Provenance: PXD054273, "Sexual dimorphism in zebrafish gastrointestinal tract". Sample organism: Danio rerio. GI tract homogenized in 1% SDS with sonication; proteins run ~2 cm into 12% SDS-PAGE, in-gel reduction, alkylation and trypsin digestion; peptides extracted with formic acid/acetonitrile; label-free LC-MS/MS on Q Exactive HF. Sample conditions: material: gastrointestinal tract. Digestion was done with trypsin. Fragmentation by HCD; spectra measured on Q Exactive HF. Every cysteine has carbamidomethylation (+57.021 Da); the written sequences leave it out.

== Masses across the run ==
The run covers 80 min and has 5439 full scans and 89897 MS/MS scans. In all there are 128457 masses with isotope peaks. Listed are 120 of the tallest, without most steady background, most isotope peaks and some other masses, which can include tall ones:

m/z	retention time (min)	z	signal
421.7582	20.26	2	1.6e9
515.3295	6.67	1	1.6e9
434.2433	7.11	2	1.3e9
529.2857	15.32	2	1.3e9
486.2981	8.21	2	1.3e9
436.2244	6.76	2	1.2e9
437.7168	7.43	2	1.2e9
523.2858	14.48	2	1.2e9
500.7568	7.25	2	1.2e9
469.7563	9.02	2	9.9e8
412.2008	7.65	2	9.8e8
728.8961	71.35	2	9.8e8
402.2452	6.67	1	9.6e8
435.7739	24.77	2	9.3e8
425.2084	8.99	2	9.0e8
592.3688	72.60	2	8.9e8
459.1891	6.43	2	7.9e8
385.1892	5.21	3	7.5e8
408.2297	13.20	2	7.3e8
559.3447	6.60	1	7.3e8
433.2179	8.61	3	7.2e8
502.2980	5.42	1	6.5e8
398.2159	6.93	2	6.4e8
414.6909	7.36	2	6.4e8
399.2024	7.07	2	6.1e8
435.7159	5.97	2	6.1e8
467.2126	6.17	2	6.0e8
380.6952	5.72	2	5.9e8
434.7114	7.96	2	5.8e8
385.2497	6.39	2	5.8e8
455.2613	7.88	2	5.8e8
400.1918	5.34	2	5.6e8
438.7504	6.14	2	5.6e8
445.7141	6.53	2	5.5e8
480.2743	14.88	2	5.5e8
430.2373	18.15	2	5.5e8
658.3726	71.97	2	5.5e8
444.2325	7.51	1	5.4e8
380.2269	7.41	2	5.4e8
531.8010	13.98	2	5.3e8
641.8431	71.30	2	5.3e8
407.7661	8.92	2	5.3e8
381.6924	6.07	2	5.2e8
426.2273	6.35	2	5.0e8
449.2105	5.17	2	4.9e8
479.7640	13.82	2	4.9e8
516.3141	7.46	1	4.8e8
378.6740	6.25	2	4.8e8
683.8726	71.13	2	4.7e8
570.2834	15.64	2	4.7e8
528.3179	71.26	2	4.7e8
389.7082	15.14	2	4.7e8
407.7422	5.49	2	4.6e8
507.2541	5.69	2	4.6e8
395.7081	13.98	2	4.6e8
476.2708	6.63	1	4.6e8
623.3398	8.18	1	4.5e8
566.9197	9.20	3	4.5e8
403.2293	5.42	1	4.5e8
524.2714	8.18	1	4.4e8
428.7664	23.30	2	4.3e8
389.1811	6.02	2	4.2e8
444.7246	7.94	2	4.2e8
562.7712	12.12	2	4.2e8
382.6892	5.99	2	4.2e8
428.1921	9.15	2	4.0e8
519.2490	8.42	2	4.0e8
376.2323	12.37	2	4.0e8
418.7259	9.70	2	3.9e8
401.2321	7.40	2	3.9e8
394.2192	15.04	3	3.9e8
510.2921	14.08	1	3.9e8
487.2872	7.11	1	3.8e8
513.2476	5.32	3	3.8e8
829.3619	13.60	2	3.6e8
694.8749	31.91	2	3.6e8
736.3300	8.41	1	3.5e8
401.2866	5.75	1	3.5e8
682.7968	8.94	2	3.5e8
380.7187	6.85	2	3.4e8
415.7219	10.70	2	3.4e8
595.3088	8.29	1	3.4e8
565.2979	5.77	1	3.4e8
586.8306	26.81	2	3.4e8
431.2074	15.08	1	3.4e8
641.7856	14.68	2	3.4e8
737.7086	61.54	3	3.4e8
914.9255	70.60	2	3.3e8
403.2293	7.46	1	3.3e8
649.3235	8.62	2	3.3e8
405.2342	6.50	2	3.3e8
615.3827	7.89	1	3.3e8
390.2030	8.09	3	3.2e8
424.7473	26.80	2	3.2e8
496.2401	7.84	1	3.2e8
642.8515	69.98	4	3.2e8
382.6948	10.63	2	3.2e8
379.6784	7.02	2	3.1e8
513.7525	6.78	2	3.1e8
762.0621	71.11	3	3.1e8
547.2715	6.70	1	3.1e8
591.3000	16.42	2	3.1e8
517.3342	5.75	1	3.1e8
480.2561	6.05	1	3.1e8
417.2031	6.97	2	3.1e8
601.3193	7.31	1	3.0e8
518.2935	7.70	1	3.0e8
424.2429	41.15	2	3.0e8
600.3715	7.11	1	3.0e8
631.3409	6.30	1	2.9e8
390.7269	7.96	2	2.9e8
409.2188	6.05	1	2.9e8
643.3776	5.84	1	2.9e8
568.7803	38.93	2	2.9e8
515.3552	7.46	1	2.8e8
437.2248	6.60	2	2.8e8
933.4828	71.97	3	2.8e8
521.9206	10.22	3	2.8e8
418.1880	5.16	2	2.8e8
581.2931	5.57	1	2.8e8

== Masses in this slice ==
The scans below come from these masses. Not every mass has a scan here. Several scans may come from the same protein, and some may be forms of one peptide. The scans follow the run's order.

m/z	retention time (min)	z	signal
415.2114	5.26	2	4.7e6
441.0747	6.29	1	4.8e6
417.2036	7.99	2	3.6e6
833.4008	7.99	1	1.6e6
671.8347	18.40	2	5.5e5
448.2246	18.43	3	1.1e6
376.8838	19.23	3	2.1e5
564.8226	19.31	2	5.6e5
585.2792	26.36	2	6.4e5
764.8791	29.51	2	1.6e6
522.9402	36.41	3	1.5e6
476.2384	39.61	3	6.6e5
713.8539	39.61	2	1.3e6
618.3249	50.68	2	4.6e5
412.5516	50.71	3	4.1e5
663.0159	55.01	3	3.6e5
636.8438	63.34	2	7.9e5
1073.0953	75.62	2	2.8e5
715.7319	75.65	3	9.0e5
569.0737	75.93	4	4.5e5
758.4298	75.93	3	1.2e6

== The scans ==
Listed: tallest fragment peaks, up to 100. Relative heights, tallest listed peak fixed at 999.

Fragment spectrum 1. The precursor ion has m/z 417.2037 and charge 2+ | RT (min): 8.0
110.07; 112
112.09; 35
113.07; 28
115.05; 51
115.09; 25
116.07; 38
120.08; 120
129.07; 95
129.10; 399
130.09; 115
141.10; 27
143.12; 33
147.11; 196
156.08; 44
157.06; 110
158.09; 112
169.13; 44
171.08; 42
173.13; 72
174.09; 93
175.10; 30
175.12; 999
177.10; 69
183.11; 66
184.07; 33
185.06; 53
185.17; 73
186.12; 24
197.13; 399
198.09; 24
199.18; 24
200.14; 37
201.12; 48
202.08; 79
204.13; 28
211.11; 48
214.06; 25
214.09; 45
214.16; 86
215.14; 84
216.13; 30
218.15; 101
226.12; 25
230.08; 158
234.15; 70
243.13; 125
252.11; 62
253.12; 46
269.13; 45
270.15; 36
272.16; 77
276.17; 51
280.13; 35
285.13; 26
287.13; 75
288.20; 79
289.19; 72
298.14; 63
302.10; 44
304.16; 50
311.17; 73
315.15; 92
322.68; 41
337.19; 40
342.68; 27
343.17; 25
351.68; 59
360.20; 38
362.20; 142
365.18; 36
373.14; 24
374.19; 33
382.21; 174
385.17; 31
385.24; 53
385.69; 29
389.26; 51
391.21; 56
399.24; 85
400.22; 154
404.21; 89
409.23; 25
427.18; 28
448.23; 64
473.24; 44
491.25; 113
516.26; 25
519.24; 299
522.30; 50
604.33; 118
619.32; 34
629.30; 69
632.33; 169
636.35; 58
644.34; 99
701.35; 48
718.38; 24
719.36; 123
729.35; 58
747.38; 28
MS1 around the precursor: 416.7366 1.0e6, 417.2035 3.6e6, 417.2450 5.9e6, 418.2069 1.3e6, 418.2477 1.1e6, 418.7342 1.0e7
Ranked matches:
  NSLDDAAK, firm
Source protein: Signal peptidase complex subunit 2 (spcs2, Q5BJI9)
Identified fragments: [(129.10, "y1-H2O"), (519.24, "y5"), (147.11, "y1"), (632.33, "y6"), (719.36, "y7"), (130.09, "y1-NH3"), (218.15, "y2"), (174.09, "a2"), (404.21, "y4"), (202.08, "b2"), (272.16, "y3-NH3"), (289.19, "y3"), (298.14, "b3-NH3"), (185.06, "b2-NH3"), (201.12, "y2-NH3"), (701.35, "y7-H2O"), (302.10, "internal DDA"), (200.14, "y2-H2O"), (184.07, "b2-H2O"), (373.14, "internal DDAA")]

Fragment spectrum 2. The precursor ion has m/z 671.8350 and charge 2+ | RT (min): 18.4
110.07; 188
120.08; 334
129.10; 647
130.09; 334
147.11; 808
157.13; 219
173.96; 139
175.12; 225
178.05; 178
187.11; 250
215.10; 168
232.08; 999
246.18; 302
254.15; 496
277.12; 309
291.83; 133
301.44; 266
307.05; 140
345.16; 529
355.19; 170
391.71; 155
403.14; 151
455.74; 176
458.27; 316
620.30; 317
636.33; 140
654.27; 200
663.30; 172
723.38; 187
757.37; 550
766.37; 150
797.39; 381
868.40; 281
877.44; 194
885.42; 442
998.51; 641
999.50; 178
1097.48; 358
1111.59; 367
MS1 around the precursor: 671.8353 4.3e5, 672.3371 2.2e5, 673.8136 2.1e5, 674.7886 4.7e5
Ranked matches:
  ACLLQHDCVVK, firm
Source protein: Cytochrome c oxidase assembly factor 5 (coa5, Q0P451)
Identified fragments: [(232.08, "b2"), (147.11, "y1"), (129.10, "y1-H2O"), (998.51, "y8"), (757.37, "y6"), (345.16, "b3"), (885.42, "y7"), (1111.59, "y9"), (1097.48, "b9"), (130.09, "y1-NH3"), (620.30, "y5"), (246.18, "y2"), (868.40, "y7-NH3"), (110.07, "imm H"), (636.33, "y10++")]

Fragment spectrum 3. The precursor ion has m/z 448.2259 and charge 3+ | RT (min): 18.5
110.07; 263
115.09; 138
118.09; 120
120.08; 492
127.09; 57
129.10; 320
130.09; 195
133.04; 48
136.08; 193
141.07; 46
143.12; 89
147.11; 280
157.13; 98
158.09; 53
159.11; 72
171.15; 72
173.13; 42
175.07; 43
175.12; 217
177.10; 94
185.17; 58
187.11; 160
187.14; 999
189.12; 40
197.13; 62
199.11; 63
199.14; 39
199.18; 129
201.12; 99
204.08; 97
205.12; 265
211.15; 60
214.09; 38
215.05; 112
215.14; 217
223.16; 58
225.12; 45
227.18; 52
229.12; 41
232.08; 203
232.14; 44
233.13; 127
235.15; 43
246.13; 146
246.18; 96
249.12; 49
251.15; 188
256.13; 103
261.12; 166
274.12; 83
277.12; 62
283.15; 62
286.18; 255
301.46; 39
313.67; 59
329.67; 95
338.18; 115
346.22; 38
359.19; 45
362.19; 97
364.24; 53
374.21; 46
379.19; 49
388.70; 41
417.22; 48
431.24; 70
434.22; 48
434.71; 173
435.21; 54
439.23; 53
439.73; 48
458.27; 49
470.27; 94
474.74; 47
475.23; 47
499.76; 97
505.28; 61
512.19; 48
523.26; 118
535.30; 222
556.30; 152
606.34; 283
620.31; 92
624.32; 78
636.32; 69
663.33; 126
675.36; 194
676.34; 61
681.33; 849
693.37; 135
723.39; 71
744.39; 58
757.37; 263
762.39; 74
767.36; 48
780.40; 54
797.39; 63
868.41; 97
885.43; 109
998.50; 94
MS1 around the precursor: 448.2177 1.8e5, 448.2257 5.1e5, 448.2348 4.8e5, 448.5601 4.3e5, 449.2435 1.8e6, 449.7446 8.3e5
Same neutral mass as scan 2, in a different charge state and at about the same time. Shared peaks include that scan's b2, y1, y2, y5, y6, y7, y8 and y10++.
Ranked matches:
  ACLLQHDCVVK, firm
Source protein: Cytochrome c oxidase assembly factor 5 (coa5, Q0P451)
Identified fragments: [(129.10, "y1-H2O"), (147.11, "y1"), (757.37, "y6"), (110.07, "imm H"), (232.08, "b2"), (130.09, "y1-NH3"), (434.71, "y7-NH3++"), (556.30, "y9++"), (885.43, "y7"), (499.76, "y8++"), (204.08, "a2"), (868.41, "y7-NH3"), (246.18, "y2"), (998.50, "y8"), (620.31, "y5"), (636.32, "y10++"), (505.28, "y4"), (379.19, "y6++"), (133.04, "imm C(cam)"), (434.22, "y7-H2O++"), (512.19, "internal HDCV"), (173.13, "y3++")]

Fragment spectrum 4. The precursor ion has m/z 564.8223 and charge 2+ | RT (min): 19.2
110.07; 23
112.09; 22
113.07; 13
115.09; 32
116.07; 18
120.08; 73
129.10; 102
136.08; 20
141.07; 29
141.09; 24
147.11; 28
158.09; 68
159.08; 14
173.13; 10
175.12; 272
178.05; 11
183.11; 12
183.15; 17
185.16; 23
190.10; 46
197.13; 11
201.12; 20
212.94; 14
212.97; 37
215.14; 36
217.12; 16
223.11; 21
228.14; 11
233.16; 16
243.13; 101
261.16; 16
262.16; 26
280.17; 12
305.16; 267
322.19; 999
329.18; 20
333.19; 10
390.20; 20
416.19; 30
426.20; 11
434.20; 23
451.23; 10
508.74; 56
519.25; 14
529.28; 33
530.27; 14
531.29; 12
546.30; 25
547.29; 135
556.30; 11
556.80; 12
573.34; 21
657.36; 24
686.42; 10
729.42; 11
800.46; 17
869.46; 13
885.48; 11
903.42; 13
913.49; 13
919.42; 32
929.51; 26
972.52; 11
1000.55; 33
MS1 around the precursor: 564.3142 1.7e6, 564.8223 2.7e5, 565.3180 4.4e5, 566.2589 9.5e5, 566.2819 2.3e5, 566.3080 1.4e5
Ranked matches:
  KAENLGEVLR, firm
Source protein: Transmembrane 9 superfamily member (tm9sf4, F1Q4U1)
Identified fragments: [(175.12, "y1"), (158.09, "y1-NH3"), (1000.55, "y9"), (929.51, "y8"), (112.09, "imm R-NH3"), (573.34, "y5"), (329.18, "b3"), (800.46, "y7"), (183.11, "b2-NH3"), (556.30, "b5"), (426.20, "b4-NH3"), (686.42, "y6")]

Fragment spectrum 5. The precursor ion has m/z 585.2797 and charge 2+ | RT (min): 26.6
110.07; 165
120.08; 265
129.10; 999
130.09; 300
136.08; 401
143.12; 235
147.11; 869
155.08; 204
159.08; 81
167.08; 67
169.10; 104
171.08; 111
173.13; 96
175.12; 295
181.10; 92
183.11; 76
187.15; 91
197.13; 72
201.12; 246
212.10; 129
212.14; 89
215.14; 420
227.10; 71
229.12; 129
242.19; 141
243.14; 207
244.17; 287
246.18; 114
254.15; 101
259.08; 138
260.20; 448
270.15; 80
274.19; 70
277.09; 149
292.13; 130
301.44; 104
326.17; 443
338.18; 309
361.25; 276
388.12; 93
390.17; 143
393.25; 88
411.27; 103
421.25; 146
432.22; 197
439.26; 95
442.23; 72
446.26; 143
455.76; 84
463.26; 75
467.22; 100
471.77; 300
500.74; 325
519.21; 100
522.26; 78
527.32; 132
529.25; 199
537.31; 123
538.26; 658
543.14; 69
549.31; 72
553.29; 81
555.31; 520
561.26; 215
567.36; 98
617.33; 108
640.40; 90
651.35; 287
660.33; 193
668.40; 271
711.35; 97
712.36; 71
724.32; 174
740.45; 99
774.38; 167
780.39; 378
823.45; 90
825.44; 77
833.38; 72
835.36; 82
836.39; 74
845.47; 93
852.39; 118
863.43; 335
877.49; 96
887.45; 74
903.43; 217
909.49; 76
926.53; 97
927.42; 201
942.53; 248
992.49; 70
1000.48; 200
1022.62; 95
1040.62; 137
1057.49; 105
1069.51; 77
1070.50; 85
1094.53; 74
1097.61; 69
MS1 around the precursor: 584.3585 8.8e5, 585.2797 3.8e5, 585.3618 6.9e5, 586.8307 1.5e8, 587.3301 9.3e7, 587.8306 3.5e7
Ranked matches:
  LEM[Oxidation]EIAEYR, firm
Source protein: Keratin 92 (krt92, A0A8M1N5Q5) (or a close relative)
Identified fragments: [(538.26, "y4"), (326.17, "y5++"), (215.14, "a2"), (136.08, "imm Y"), (780.39, "y6"), (863.43, "y7-CH4SO"), (338.18, "y2"), (175.12, "y1"), (651.35, "y5"), (243.14, "b2"), (927.42, "y7"), (390.17, "b3"), (519.21, "b4"), (467.22, "y3")]

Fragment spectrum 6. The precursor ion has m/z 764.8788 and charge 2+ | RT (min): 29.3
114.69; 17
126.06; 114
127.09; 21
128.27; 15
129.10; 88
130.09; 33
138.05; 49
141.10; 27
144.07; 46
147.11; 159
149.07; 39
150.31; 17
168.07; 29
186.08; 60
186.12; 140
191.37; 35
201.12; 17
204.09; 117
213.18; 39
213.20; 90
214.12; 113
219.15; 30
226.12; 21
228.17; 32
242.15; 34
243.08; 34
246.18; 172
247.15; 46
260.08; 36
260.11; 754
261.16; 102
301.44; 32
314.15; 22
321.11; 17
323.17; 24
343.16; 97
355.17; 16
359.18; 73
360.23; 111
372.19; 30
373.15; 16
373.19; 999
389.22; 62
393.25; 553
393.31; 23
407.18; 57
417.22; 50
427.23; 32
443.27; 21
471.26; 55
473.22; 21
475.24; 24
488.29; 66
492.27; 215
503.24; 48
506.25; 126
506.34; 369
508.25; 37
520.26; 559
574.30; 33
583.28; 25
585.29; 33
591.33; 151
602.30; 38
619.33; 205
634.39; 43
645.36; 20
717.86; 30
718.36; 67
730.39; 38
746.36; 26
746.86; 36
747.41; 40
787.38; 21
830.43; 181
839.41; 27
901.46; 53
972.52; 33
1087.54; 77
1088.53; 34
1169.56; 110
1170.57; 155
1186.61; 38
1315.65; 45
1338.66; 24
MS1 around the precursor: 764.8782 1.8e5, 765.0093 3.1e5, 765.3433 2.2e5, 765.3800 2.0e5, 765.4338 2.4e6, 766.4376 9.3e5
Ranked matches:
  NVEVDAAPQEDLTK, fair
Source protein: Keratin 92 (krt92, A0A8M1N5Q5) (or a close relative), if the peptide is right
Identified fragments: [(830.43, "y7"), (147.11, "y1"), (1170.57, "y11-NH3 M+1"), (186.12, "a2"), (214.12, "b2"), (1169.56, "y11-NH3"), (343.16, "b3"), (129.10, "y1-H2O"), (1087.54, "y10"), (901.46, "y8"), (1315.65, "y12"), (1186.61, "y11"), (130.09, "y1-NH3"), (972.52, "y9"), (585.29, "y11-NH3++")]

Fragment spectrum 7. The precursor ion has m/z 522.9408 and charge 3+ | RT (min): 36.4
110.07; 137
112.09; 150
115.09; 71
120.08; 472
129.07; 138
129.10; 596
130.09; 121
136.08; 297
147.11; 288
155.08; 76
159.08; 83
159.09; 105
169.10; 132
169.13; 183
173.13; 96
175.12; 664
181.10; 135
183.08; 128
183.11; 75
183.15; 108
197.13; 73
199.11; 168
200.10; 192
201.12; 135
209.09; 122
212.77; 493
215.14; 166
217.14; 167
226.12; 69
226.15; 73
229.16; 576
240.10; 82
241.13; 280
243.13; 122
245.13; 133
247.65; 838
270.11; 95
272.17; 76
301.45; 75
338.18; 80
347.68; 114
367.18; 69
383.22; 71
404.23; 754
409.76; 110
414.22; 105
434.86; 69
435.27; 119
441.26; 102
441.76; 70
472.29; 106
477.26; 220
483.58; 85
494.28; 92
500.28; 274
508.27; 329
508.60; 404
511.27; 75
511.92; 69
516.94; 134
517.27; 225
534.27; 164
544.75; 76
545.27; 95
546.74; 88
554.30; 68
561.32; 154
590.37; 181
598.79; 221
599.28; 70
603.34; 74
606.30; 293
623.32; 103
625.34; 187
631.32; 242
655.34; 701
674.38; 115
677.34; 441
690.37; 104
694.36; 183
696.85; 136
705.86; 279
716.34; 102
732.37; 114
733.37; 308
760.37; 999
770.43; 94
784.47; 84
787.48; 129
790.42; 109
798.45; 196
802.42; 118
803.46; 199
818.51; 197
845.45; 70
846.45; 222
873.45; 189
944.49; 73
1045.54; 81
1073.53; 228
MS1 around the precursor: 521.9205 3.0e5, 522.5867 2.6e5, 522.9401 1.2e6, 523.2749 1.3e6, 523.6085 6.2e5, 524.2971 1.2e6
Ranked matches:
  TRLEMEIAEYRR, firm
Source protein: Keratin 92 (krt92, A0A8M1N5Q5) (or a close relative)
Identified fragments: [(760.37, "b6"), (247.65, "y3++"), (404.23, "y6++"), (655.34, "y10++"), (175.12, "y1"), (677.34, "y5-NH3"), (136.08, "imm Y"), (606.30, "y4-NH3"), (241.13, "b2-NH3"), (500.28, "b4"), (631.32, "b5"), (1073.53, "b9"), (517.27, "parent-NH3+++"), (598.79, "y9++"), (477.26, "y3-NH3"), (873.45, "b7"), (694.36, "y5"), (215.14, "internal LE-CO"), (534.27, "y8++"), (112.09, "imm R-NH3"), (696.85, "b11++"), (516.94, "parent-H2O+++"), (243.13, "internal LE"), (347.68, "y5++"), (732.37, "a6"), (790.42, "y6-NH3"), (472.29, "a4"), (623.32, "y4"), (494.28, "y3"), (1045.54, "a9"), (944.49, "b8"), (845.45, "a7")]

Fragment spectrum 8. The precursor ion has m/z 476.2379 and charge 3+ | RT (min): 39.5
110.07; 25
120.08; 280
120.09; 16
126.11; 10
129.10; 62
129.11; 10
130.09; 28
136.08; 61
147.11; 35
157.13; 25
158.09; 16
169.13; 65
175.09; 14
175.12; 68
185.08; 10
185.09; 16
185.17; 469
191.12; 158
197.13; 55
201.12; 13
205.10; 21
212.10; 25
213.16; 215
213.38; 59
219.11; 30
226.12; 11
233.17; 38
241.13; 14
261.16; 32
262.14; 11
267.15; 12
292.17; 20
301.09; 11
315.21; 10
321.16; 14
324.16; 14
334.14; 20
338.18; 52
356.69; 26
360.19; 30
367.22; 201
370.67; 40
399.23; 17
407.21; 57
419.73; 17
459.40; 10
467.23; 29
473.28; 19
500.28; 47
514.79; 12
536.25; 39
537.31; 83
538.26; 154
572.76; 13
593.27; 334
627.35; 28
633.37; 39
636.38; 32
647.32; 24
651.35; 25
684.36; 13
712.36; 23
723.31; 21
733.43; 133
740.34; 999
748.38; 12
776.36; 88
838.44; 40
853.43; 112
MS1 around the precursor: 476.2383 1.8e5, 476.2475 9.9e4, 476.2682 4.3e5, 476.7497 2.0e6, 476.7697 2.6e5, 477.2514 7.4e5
Against scan 5, the neutral mass is about 257.15 Da heavier. Recurring here: that scan's y1, y2, y3, y4 and y5. Shifted by that mass: that scan's b2 to 500.28 (b4 here), b3 to 647.32 (b5 here), b4 to 776.36 (b6 here).
Ranked matches:
  TRLEM[Oxidation]EIAEYR, good
Source protein: Keratin 92 (krt92, A0A8M1N5Q5) (or a close relative)
Identified fragments: [(538.26, "y4"), (776.36, "b6"), (175.12, "y1"), (136.08, "imm Y"), (338.18, "y2"), (500.28, "b4"), (467.23, "y3"), (651.35, "y5"), (647.32, "b5"), (712.36, "b6-CH4SO"), (158.09, "y1-NH3"), (324.16, "b5++"), (321.16, "y2-NH3"), (241.13, "b2-NH3"), (129.11, "imm R")]

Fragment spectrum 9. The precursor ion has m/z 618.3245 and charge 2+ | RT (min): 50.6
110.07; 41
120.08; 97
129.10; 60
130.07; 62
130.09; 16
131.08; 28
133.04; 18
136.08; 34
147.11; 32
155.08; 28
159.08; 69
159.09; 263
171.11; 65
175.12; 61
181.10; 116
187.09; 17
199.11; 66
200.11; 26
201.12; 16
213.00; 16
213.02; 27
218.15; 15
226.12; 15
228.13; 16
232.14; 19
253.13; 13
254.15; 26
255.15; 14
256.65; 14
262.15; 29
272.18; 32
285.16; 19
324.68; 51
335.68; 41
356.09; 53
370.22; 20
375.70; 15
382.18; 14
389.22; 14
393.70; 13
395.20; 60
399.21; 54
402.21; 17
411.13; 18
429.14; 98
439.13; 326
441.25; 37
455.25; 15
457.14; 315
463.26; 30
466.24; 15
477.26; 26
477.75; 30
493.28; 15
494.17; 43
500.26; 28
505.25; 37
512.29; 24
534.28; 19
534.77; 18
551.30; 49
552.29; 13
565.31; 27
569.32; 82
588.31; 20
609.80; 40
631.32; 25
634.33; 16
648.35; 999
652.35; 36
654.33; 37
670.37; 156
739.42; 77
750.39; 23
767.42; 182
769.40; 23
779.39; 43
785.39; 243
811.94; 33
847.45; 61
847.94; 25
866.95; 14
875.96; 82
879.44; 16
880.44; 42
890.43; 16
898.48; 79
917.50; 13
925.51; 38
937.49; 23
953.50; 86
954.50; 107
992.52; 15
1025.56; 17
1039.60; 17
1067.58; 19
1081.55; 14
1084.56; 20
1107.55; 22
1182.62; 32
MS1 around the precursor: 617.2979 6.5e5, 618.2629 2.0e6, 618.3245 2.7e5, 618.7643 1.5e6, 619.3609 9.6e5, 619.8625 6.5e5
Ranked matches:
  KDLEAWFQAK, good
Source protein: Keratin 92 (krt92, A0A8M1N5Q5) (or a close relative)
Identified fragments: [(159.09, "imm W"), (120.08, "imm F"), (129.10, "y1-H2O"), (147.11, "y1"), (750.39, "y6"), (1107.55, "y9"), (890.43, "b7"), (201.12, "y2-NH3"), (130.09, "y1-NH3"), (879.44, "y7"), (226.12, "b2-H2O"), (493.28, "y4"), (218.15, "y2"), (375.70, "y6++"), (992.52, "y8")]

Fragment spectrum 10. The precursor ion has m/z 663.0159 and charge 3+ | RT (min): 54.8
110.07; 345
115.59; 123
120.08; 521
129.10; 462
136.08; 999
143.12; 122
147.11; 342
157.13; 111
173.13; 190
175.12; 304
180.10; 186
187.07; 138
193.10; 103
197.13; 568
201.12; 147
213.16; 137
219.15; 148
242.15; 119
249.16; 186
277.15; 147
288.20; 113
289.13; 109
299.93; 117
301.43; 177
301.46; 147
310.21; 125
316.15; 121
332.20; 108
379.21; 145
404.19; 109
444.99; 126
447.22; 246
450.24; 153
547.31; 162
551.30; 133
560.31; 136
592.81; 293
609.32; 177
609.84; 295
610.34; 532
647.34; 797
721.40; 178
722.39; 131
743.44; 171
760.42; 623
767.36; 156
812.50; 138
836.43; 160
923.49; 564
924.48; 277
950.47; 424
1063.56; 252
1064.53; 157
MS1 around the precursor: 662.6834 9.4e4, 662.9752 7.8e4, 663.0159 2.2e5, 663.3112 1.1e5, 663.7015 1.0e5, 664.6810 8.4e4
Ranked matches:
  IQHATGLN[Deamidated]GGIYLSIDNAK via the M+1 peak, good
Source protein: Keratin 92 (krt92, A0A8M1N5Q5) (or a close relative)
Identified fragments: [(136.08, "imm Y"), (647.34, "y6"), (760.42, "y7"), (923.49, "y8"), (129.10, "y1-H2O"), (950.47, "b10"), (110.07, "imm H"), (147.11, "y1"), (1063.56, "b11"), (447.22, "y4"), (249.16, "internal IY-CO"), (721.40, "b7"), (547.31, "y10++"), (836.43, "b8"), (450.24, "b4"), (277.15, "internal IY"), (201.12, "y2-NH3"), (379.21, "b3"), (560.31, "y5"), (551.30, "b5"), (242.15, "b2"), (332.20, "y3")]

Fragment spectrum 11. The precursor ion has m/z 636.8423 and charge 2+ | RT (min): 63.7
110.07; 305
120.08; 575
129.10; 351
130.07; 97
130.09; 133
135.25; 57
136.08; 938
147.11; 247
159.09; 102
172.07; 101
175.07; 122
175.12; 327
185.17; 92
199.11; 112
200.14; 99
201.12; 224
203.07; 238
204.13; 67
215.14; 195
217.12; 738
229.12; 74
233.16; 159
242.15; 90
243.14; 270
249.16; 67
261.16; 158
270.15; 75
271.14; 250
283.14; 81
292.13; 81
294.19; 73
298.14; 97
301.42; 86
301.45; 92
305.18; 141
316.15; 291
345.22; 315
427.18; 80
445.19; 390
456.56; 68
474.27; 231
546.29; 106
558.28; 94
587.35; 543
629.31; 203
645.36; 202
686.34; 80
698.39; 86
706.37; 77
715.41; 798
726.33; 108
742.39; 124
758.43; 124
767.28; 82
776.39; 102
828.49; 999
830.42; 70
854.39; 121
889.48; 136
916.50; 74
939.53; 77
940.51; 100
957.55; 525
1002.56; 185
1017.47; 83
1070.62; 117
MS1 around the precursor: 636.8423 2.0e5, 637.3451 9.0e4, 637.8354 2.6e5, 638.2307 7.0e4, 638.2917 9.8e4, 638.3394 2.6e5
Ranked matches:
  SDLELQIEGLR, firm
Source protein: Keratin 92 (krt92, A0A8M1N5Q5) (or a close relative)
Identified fragments: [(828.49, "y7"), (715.41, "y6"), (587.35, "y5"), (957.55, "y8"), (445.19, "b4"), (175.12, "y1"), (345.22, "y3"), (316.15, "b3"), (243.14, "internal LE"), (203.07, "b2"), (474.27, "y4"), (201.12, "internal DL-CO"), (215.14, "internal LE-CO"), (175.07, "a2"), (1070.62, "y9"), (940.51, "y8-NH3"), (298.14, "b3-H2O"), (558.28, "b5"), (242.15, "internal LQ"), (698.39, "y6-NH3"), (427.18, "b4-H2O"), (686.34, "b6"), (939.53, "y8-H2O"), (229.12, "internal DL"), (294.19, "y5++")]

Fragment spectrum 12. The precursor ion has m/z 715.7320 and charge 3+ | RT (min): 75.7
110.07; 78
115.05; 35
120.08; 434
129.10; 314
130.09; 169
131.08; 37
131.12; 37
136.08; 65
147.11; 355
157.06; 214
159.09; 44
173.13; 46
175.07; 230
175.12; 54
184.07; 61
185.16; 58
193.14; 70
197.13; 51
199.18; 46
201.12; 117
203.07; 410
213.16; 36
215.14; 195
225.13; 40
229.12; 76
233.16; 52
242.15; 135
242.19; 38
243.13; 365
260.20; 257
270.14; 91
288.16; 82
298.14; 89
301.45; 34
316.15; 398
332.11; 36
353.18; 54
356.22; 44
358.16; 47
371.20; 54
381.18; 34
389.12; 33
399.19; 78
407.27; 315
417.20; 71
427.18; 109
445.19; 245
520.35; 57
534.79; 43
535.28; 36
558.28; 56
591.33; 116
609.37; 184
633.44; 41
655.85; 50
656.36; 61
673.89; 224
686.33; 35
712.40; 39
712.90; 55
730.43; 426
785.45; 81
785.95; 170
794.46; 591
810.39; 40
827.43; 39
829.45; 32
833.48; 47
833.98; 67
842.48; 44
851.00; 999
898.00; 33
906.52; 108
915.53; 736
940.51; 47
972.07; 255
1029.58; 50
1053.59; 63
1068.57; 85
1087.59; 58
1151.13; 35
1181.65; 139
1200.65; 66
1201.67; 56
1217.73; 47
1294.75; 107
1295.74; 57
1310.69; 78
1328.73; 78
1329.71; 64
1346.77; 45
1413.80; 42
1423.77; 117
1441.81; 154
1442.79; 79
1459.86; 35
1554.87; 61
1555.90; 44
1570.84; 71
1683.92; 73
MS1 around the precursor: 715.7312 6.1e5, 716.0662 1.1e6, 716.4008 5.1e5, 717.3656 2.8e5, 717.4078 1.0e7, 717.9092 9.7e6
Relative to scan 11, the neutral mass is about 872.50 Da heavier. Recurring here: scan 11's b2, b3, b4, b5 and b6. Moved by the same mass, divided by the ion's charge: scan 11's y3 to 1217.73 (y10 here), y4 to 1346.77 (y11 here), y5 to 1459.86 (y12 here), y5++ to 730.43 (y12++ here).
Ranked matches:
  SDLELQIEGLREELIFLK, firm
Source protein: Keratin 92 (krt92, A0A8M1N5Q5) (or a close relative)
Identified fragments: [(851.00, "y14++"), (915.53, "y15++"), (794.46, "y13++"), (120.08, "imm F"), (730.43, "y12++"), (203.07, "b2"), (316.15, "b3"), (243.13, "internal LE"), (147.11, "y1"), (407.27, "y3"), (129.10, "y1-H2O"), (260.20, "y2"), (972.07, "y16++"), (445.19, "b4"), (175.07, "a2"), (673.89, "y11++"), (215.14, "internal LE-CO"), (609.37, "y10++"), (785.95, "y13-NH3++"), (130.09, "y1-NH3"), (242.15, "internal LQ"), (201.12, "internal DL-CO"), (427.18, "b4-H2O"), (906.52, "y15-H2O++"), (298.14, "b3-H2O"), (288.16, "a3"), (785.45, "y13-H2O++"), (229.12, "internal DL"), (417.20, "a4"), (520.35, "y4"), (558.28, "b5"), (371.20, "internal ELQ"), (353.18, "internal ELQ-H2O"), (1029.58, "y17++"), (1217.73, "y10"), (358.16, "internal DLE"), (1346.77, "y11"), (842.48, "y14-NH3++"), (356.22, "internal LEL"), (633.44, "y5"), (225.13, "internal LE-H2O"), (242.19, "y2-H2O"), (1459.86, "y12"), (686.33, "b6")]

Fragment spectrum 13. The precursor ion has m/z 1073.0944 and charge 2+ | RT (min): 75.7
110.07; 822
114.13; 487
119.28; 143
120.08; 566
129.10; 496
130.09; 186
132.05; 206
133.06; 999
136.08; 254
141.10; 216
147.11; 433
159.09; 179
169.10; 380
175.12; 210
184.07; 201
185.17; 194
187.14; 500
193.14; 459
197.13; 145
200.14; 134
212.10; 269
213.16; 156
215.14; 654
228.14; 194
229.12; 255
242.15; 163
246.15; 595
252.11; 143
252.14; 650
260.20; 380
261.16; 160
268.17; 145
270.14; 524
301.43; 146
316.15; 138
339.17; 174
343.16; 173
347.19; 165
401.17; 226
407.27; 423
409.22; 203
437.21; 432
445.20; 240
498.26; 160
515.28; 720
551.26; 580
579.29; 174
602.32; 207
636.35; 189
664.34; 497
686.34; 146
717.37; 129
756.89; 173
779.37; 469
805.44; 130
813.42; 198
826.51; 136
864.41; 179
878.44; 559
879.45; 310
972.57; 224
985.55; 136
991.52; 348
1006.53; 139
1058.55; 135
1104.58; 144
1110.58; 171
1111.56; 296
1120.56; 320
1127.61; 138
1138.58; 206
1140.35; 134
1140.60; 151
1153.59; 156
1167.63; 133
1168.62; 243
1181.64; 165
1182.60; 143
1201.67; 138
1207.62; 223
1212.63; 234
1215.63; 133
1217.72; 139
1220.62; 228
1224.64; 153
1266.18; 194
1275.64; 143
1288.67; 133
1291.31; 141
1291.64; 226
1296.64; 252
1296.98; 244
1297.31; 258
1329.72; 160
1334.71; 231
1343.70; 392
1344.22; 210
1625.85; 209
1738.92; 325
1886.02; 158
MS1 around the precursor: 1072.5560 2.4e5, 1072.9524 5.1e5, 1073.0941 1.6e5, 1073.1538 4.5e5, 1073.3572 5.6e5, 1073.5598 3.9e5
Same neutral mass as scan 12, at another charge and at about the same time. Shared peaks include that scan's b3, b4, b6, y1, y2, y3 and y10.
Ranked matches:
  SDLELQIEGLREELIFLK, firm
Source protein: Keratin 92 (krt92, A0A8M1N5Q5) (or a close relative)
Identified fragments: [(120.08, "imm F"), (129.10, "y1-H2O"), (147.11, "y1"), (407.27, "y3"), (260.20, "y2"), (991.52, "b17-NH3++"), (1738.92, "b15"), (445.20, "b4"), (1625.85, "b14"), (813.42, "b14++"), (130.09, "y1-NH3"), (756.89, "b13++"), (1886.02, "b16"), (686.34, "b6"), (1217.72, "y10"), (316.15, "b3")]

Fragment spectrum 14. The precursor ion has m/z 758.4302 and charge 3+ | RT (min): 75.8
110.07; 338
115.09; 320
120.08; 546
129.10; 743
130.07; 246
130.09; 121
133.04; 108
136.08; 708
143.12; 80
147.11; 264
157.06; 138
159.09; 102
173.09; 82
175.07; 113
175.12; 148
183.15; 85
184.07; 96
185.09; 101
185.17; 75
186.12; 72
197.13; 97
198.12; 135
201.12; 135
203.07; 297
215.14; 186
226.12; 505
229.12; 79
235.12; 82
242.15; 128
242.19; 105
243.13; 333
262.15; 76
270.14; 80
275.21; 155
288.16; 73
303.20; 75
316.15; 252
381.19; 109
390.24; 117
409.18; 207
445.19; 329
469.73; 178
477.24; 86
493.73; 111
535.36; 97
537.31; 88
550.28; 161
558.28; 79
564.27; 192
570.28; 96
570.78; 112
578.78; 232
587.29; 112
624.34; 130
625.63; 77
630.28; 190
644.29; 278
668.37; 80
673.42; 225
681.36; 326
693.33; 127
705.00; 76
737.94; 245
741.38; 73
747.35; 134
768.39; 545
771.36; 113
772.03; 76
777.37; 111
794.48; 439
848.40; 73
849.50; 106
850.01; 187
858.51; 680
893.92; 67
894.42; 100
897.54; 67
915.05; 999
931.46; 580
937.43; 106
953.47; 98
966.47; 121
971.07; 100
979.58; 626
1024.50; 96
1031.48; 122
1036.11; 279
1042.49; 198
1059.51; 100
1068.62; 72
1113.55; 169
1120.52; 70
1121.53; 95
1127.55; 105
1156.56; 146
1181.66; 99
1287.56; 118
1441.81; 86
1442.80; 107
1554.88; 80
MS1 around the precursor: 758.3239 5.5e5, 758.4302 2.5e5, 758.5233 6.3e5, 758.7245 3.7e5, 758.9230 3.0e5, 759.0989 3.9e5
Against scan 13, this peptide measures about 128.09 Da heavier. Recurring here: that scan's b3, b4 and y1. Moved by the same mass: scan 13's y3 to 535.36 (y4 here).
Ranked matches:
  SDLELQIEGLREELIFLKK, firm
Source protein: Keratin 92 (krt92, A0A8M1N5Q5) (or a close relative)
Identified fragments: [(915.05, "y15++"), (129.10, "y1-H2O"), (858.51, "y14++"), (979.58, "y16++"), (120.08, "imm F"), (794.48, "y13++"), (445.19, "b4"), (203.07, "b2"), (1036.11, "y17++"), (147.11, "y1"), (316.15, "b3"), (737.94, "y12++"), (673.42, "y11++"), (850.01, "y14-NH3++"), (275.21, "y2"), (130.09, "y1-NH3"), (175.07, "a2"), (849.50, "y14-H2O++"), (971.07, "y16-NH3++"), (535.36, "y4"), (558.28, "b5"), (288.16, "a3")]

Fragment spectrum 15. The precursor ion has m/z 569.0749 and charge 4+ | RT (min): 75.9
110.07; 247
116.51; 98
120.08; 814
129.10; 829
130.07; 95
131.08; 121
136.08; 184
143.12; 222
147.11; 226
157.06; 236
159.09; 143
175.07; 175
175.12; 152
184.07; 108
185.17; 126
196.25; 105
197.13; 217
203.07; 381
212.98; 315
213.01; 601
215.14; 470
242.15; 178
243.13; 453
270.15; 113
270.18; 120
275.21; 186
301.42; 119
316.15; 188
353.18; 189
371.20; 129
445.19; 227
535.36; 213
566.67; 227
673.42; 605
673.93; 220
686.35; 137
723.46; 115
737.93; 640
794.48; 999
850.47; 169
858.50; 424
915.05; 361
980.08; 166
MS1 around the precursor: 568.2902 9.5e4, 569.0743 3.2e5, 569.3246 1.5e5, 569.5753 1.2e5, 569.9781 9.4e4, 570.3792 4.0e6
Same neutral mass as scan 14, in a different charge state and at about the same time. The peaks in common include scan 14's y1, y2, y4, y11++, y12++, y13++, y14++ and y15++.
Ranked matches:
  SDLELQIEGLREELIFLKK, firm
Source protein: Keratin 92 (krt92, A0A8M1N5Q5) (or a close relative)
Identified fragments: [(794.48, "y13++"), (129.10, "y1-H2O"), (120.08, "imm F"), (737.93, "y12++"), (673.42, "y11++"), (215.14, "internal LE-CO"), (243.13, "internal LE"), (858.50, "y14++"), (203.07, "b2"), (915.05, "y15++"), (445.19, "b4"), (147.11, "y1"), (535.36, "y4"), (353.18, "internal ELQ-H2O"), (316.15, "b3"), (275.21, "y2"), (242.15, "internal LQ"), (175.07, "a2"), (686.35, "b6"), (371.20, "internal ELQ")]

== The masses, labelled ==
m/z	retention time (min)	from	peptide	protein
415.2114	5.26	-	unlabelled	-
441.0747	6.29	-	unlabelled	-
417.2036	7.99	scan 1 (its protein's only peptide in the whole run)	NSLDDAAK	spcs2 (rests on one peptide)
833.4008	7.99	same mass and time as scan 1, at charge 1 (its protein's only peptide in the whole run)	NSLDDAAK	spcs2 (rests on one peptide)
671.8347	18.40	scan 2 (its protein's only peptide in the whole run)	ACLLQHDCVVK	coa5 (rests on one peptide)
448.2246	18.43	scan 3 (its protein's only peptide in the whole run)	ACLLQHDCVVK	coa5 (rests on one peptide)
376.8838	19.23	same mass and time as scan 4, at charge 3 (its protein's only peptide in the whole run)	KAENLGEVLR	tm9sf4 (rests on one peptide)
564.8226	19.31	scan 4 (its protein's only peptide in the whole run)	KAENLGEVLR	tm9sf4 (rests on one peptide)
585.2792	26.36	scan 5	LEM[Oxidation]EIAEYR	krt92 (or a close relative)
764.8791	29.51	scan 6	NVEVDAAPQEDLTK (uncertain)	krt92 (or a close relative), if the peptide is right
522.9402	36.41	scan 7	TRLEMEIAEYRR	krt92 (or a close relative)
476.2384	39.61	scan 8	TRLEM[Oxidation]EIAEYR	krt92 (or a close relative)
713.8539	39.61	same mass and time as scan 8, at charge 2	TRLEM[Oxidation]EIAEYR	krt92 (or a close relative)
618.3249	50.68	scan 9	KDLEAWFQAK	krt92 (or a close relative)
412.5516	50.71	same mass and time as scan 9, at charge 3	KDLEAWFQAK	krt92 (or a close relative)
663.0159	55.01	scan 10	IQHATGLN[Deamidated]GGIYLSIDNAK via the M+1 peak	krt92 (or a close relative)
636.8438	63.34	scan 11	SDLELQIEGLR	krt92 (or a close relative)
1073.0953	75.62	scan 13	SDLELQIEGLREELIFLK	krt92 (or a close relative)
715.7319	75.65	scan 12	SDLELQIEGLREELIFLK	krt92 (or a close relative)
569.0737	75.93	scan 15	SDLELQIEGLREELIFLKK	krt92 (or a close relative)
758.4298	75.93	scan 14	SDLELQIEGLREELIFLKK	krt92 (or a close relative)

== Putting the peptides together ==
- Scans 5, 7, 8, 9, 10, 11, 12, 13, 14 and 15: 8 peptides of Keratin 92 (krt92, A0A8M1N5Q5). These scans cover residues 140-158, 197-215, 264-273 and 370-381 of its 430 residues. Scan 6 may belong here too.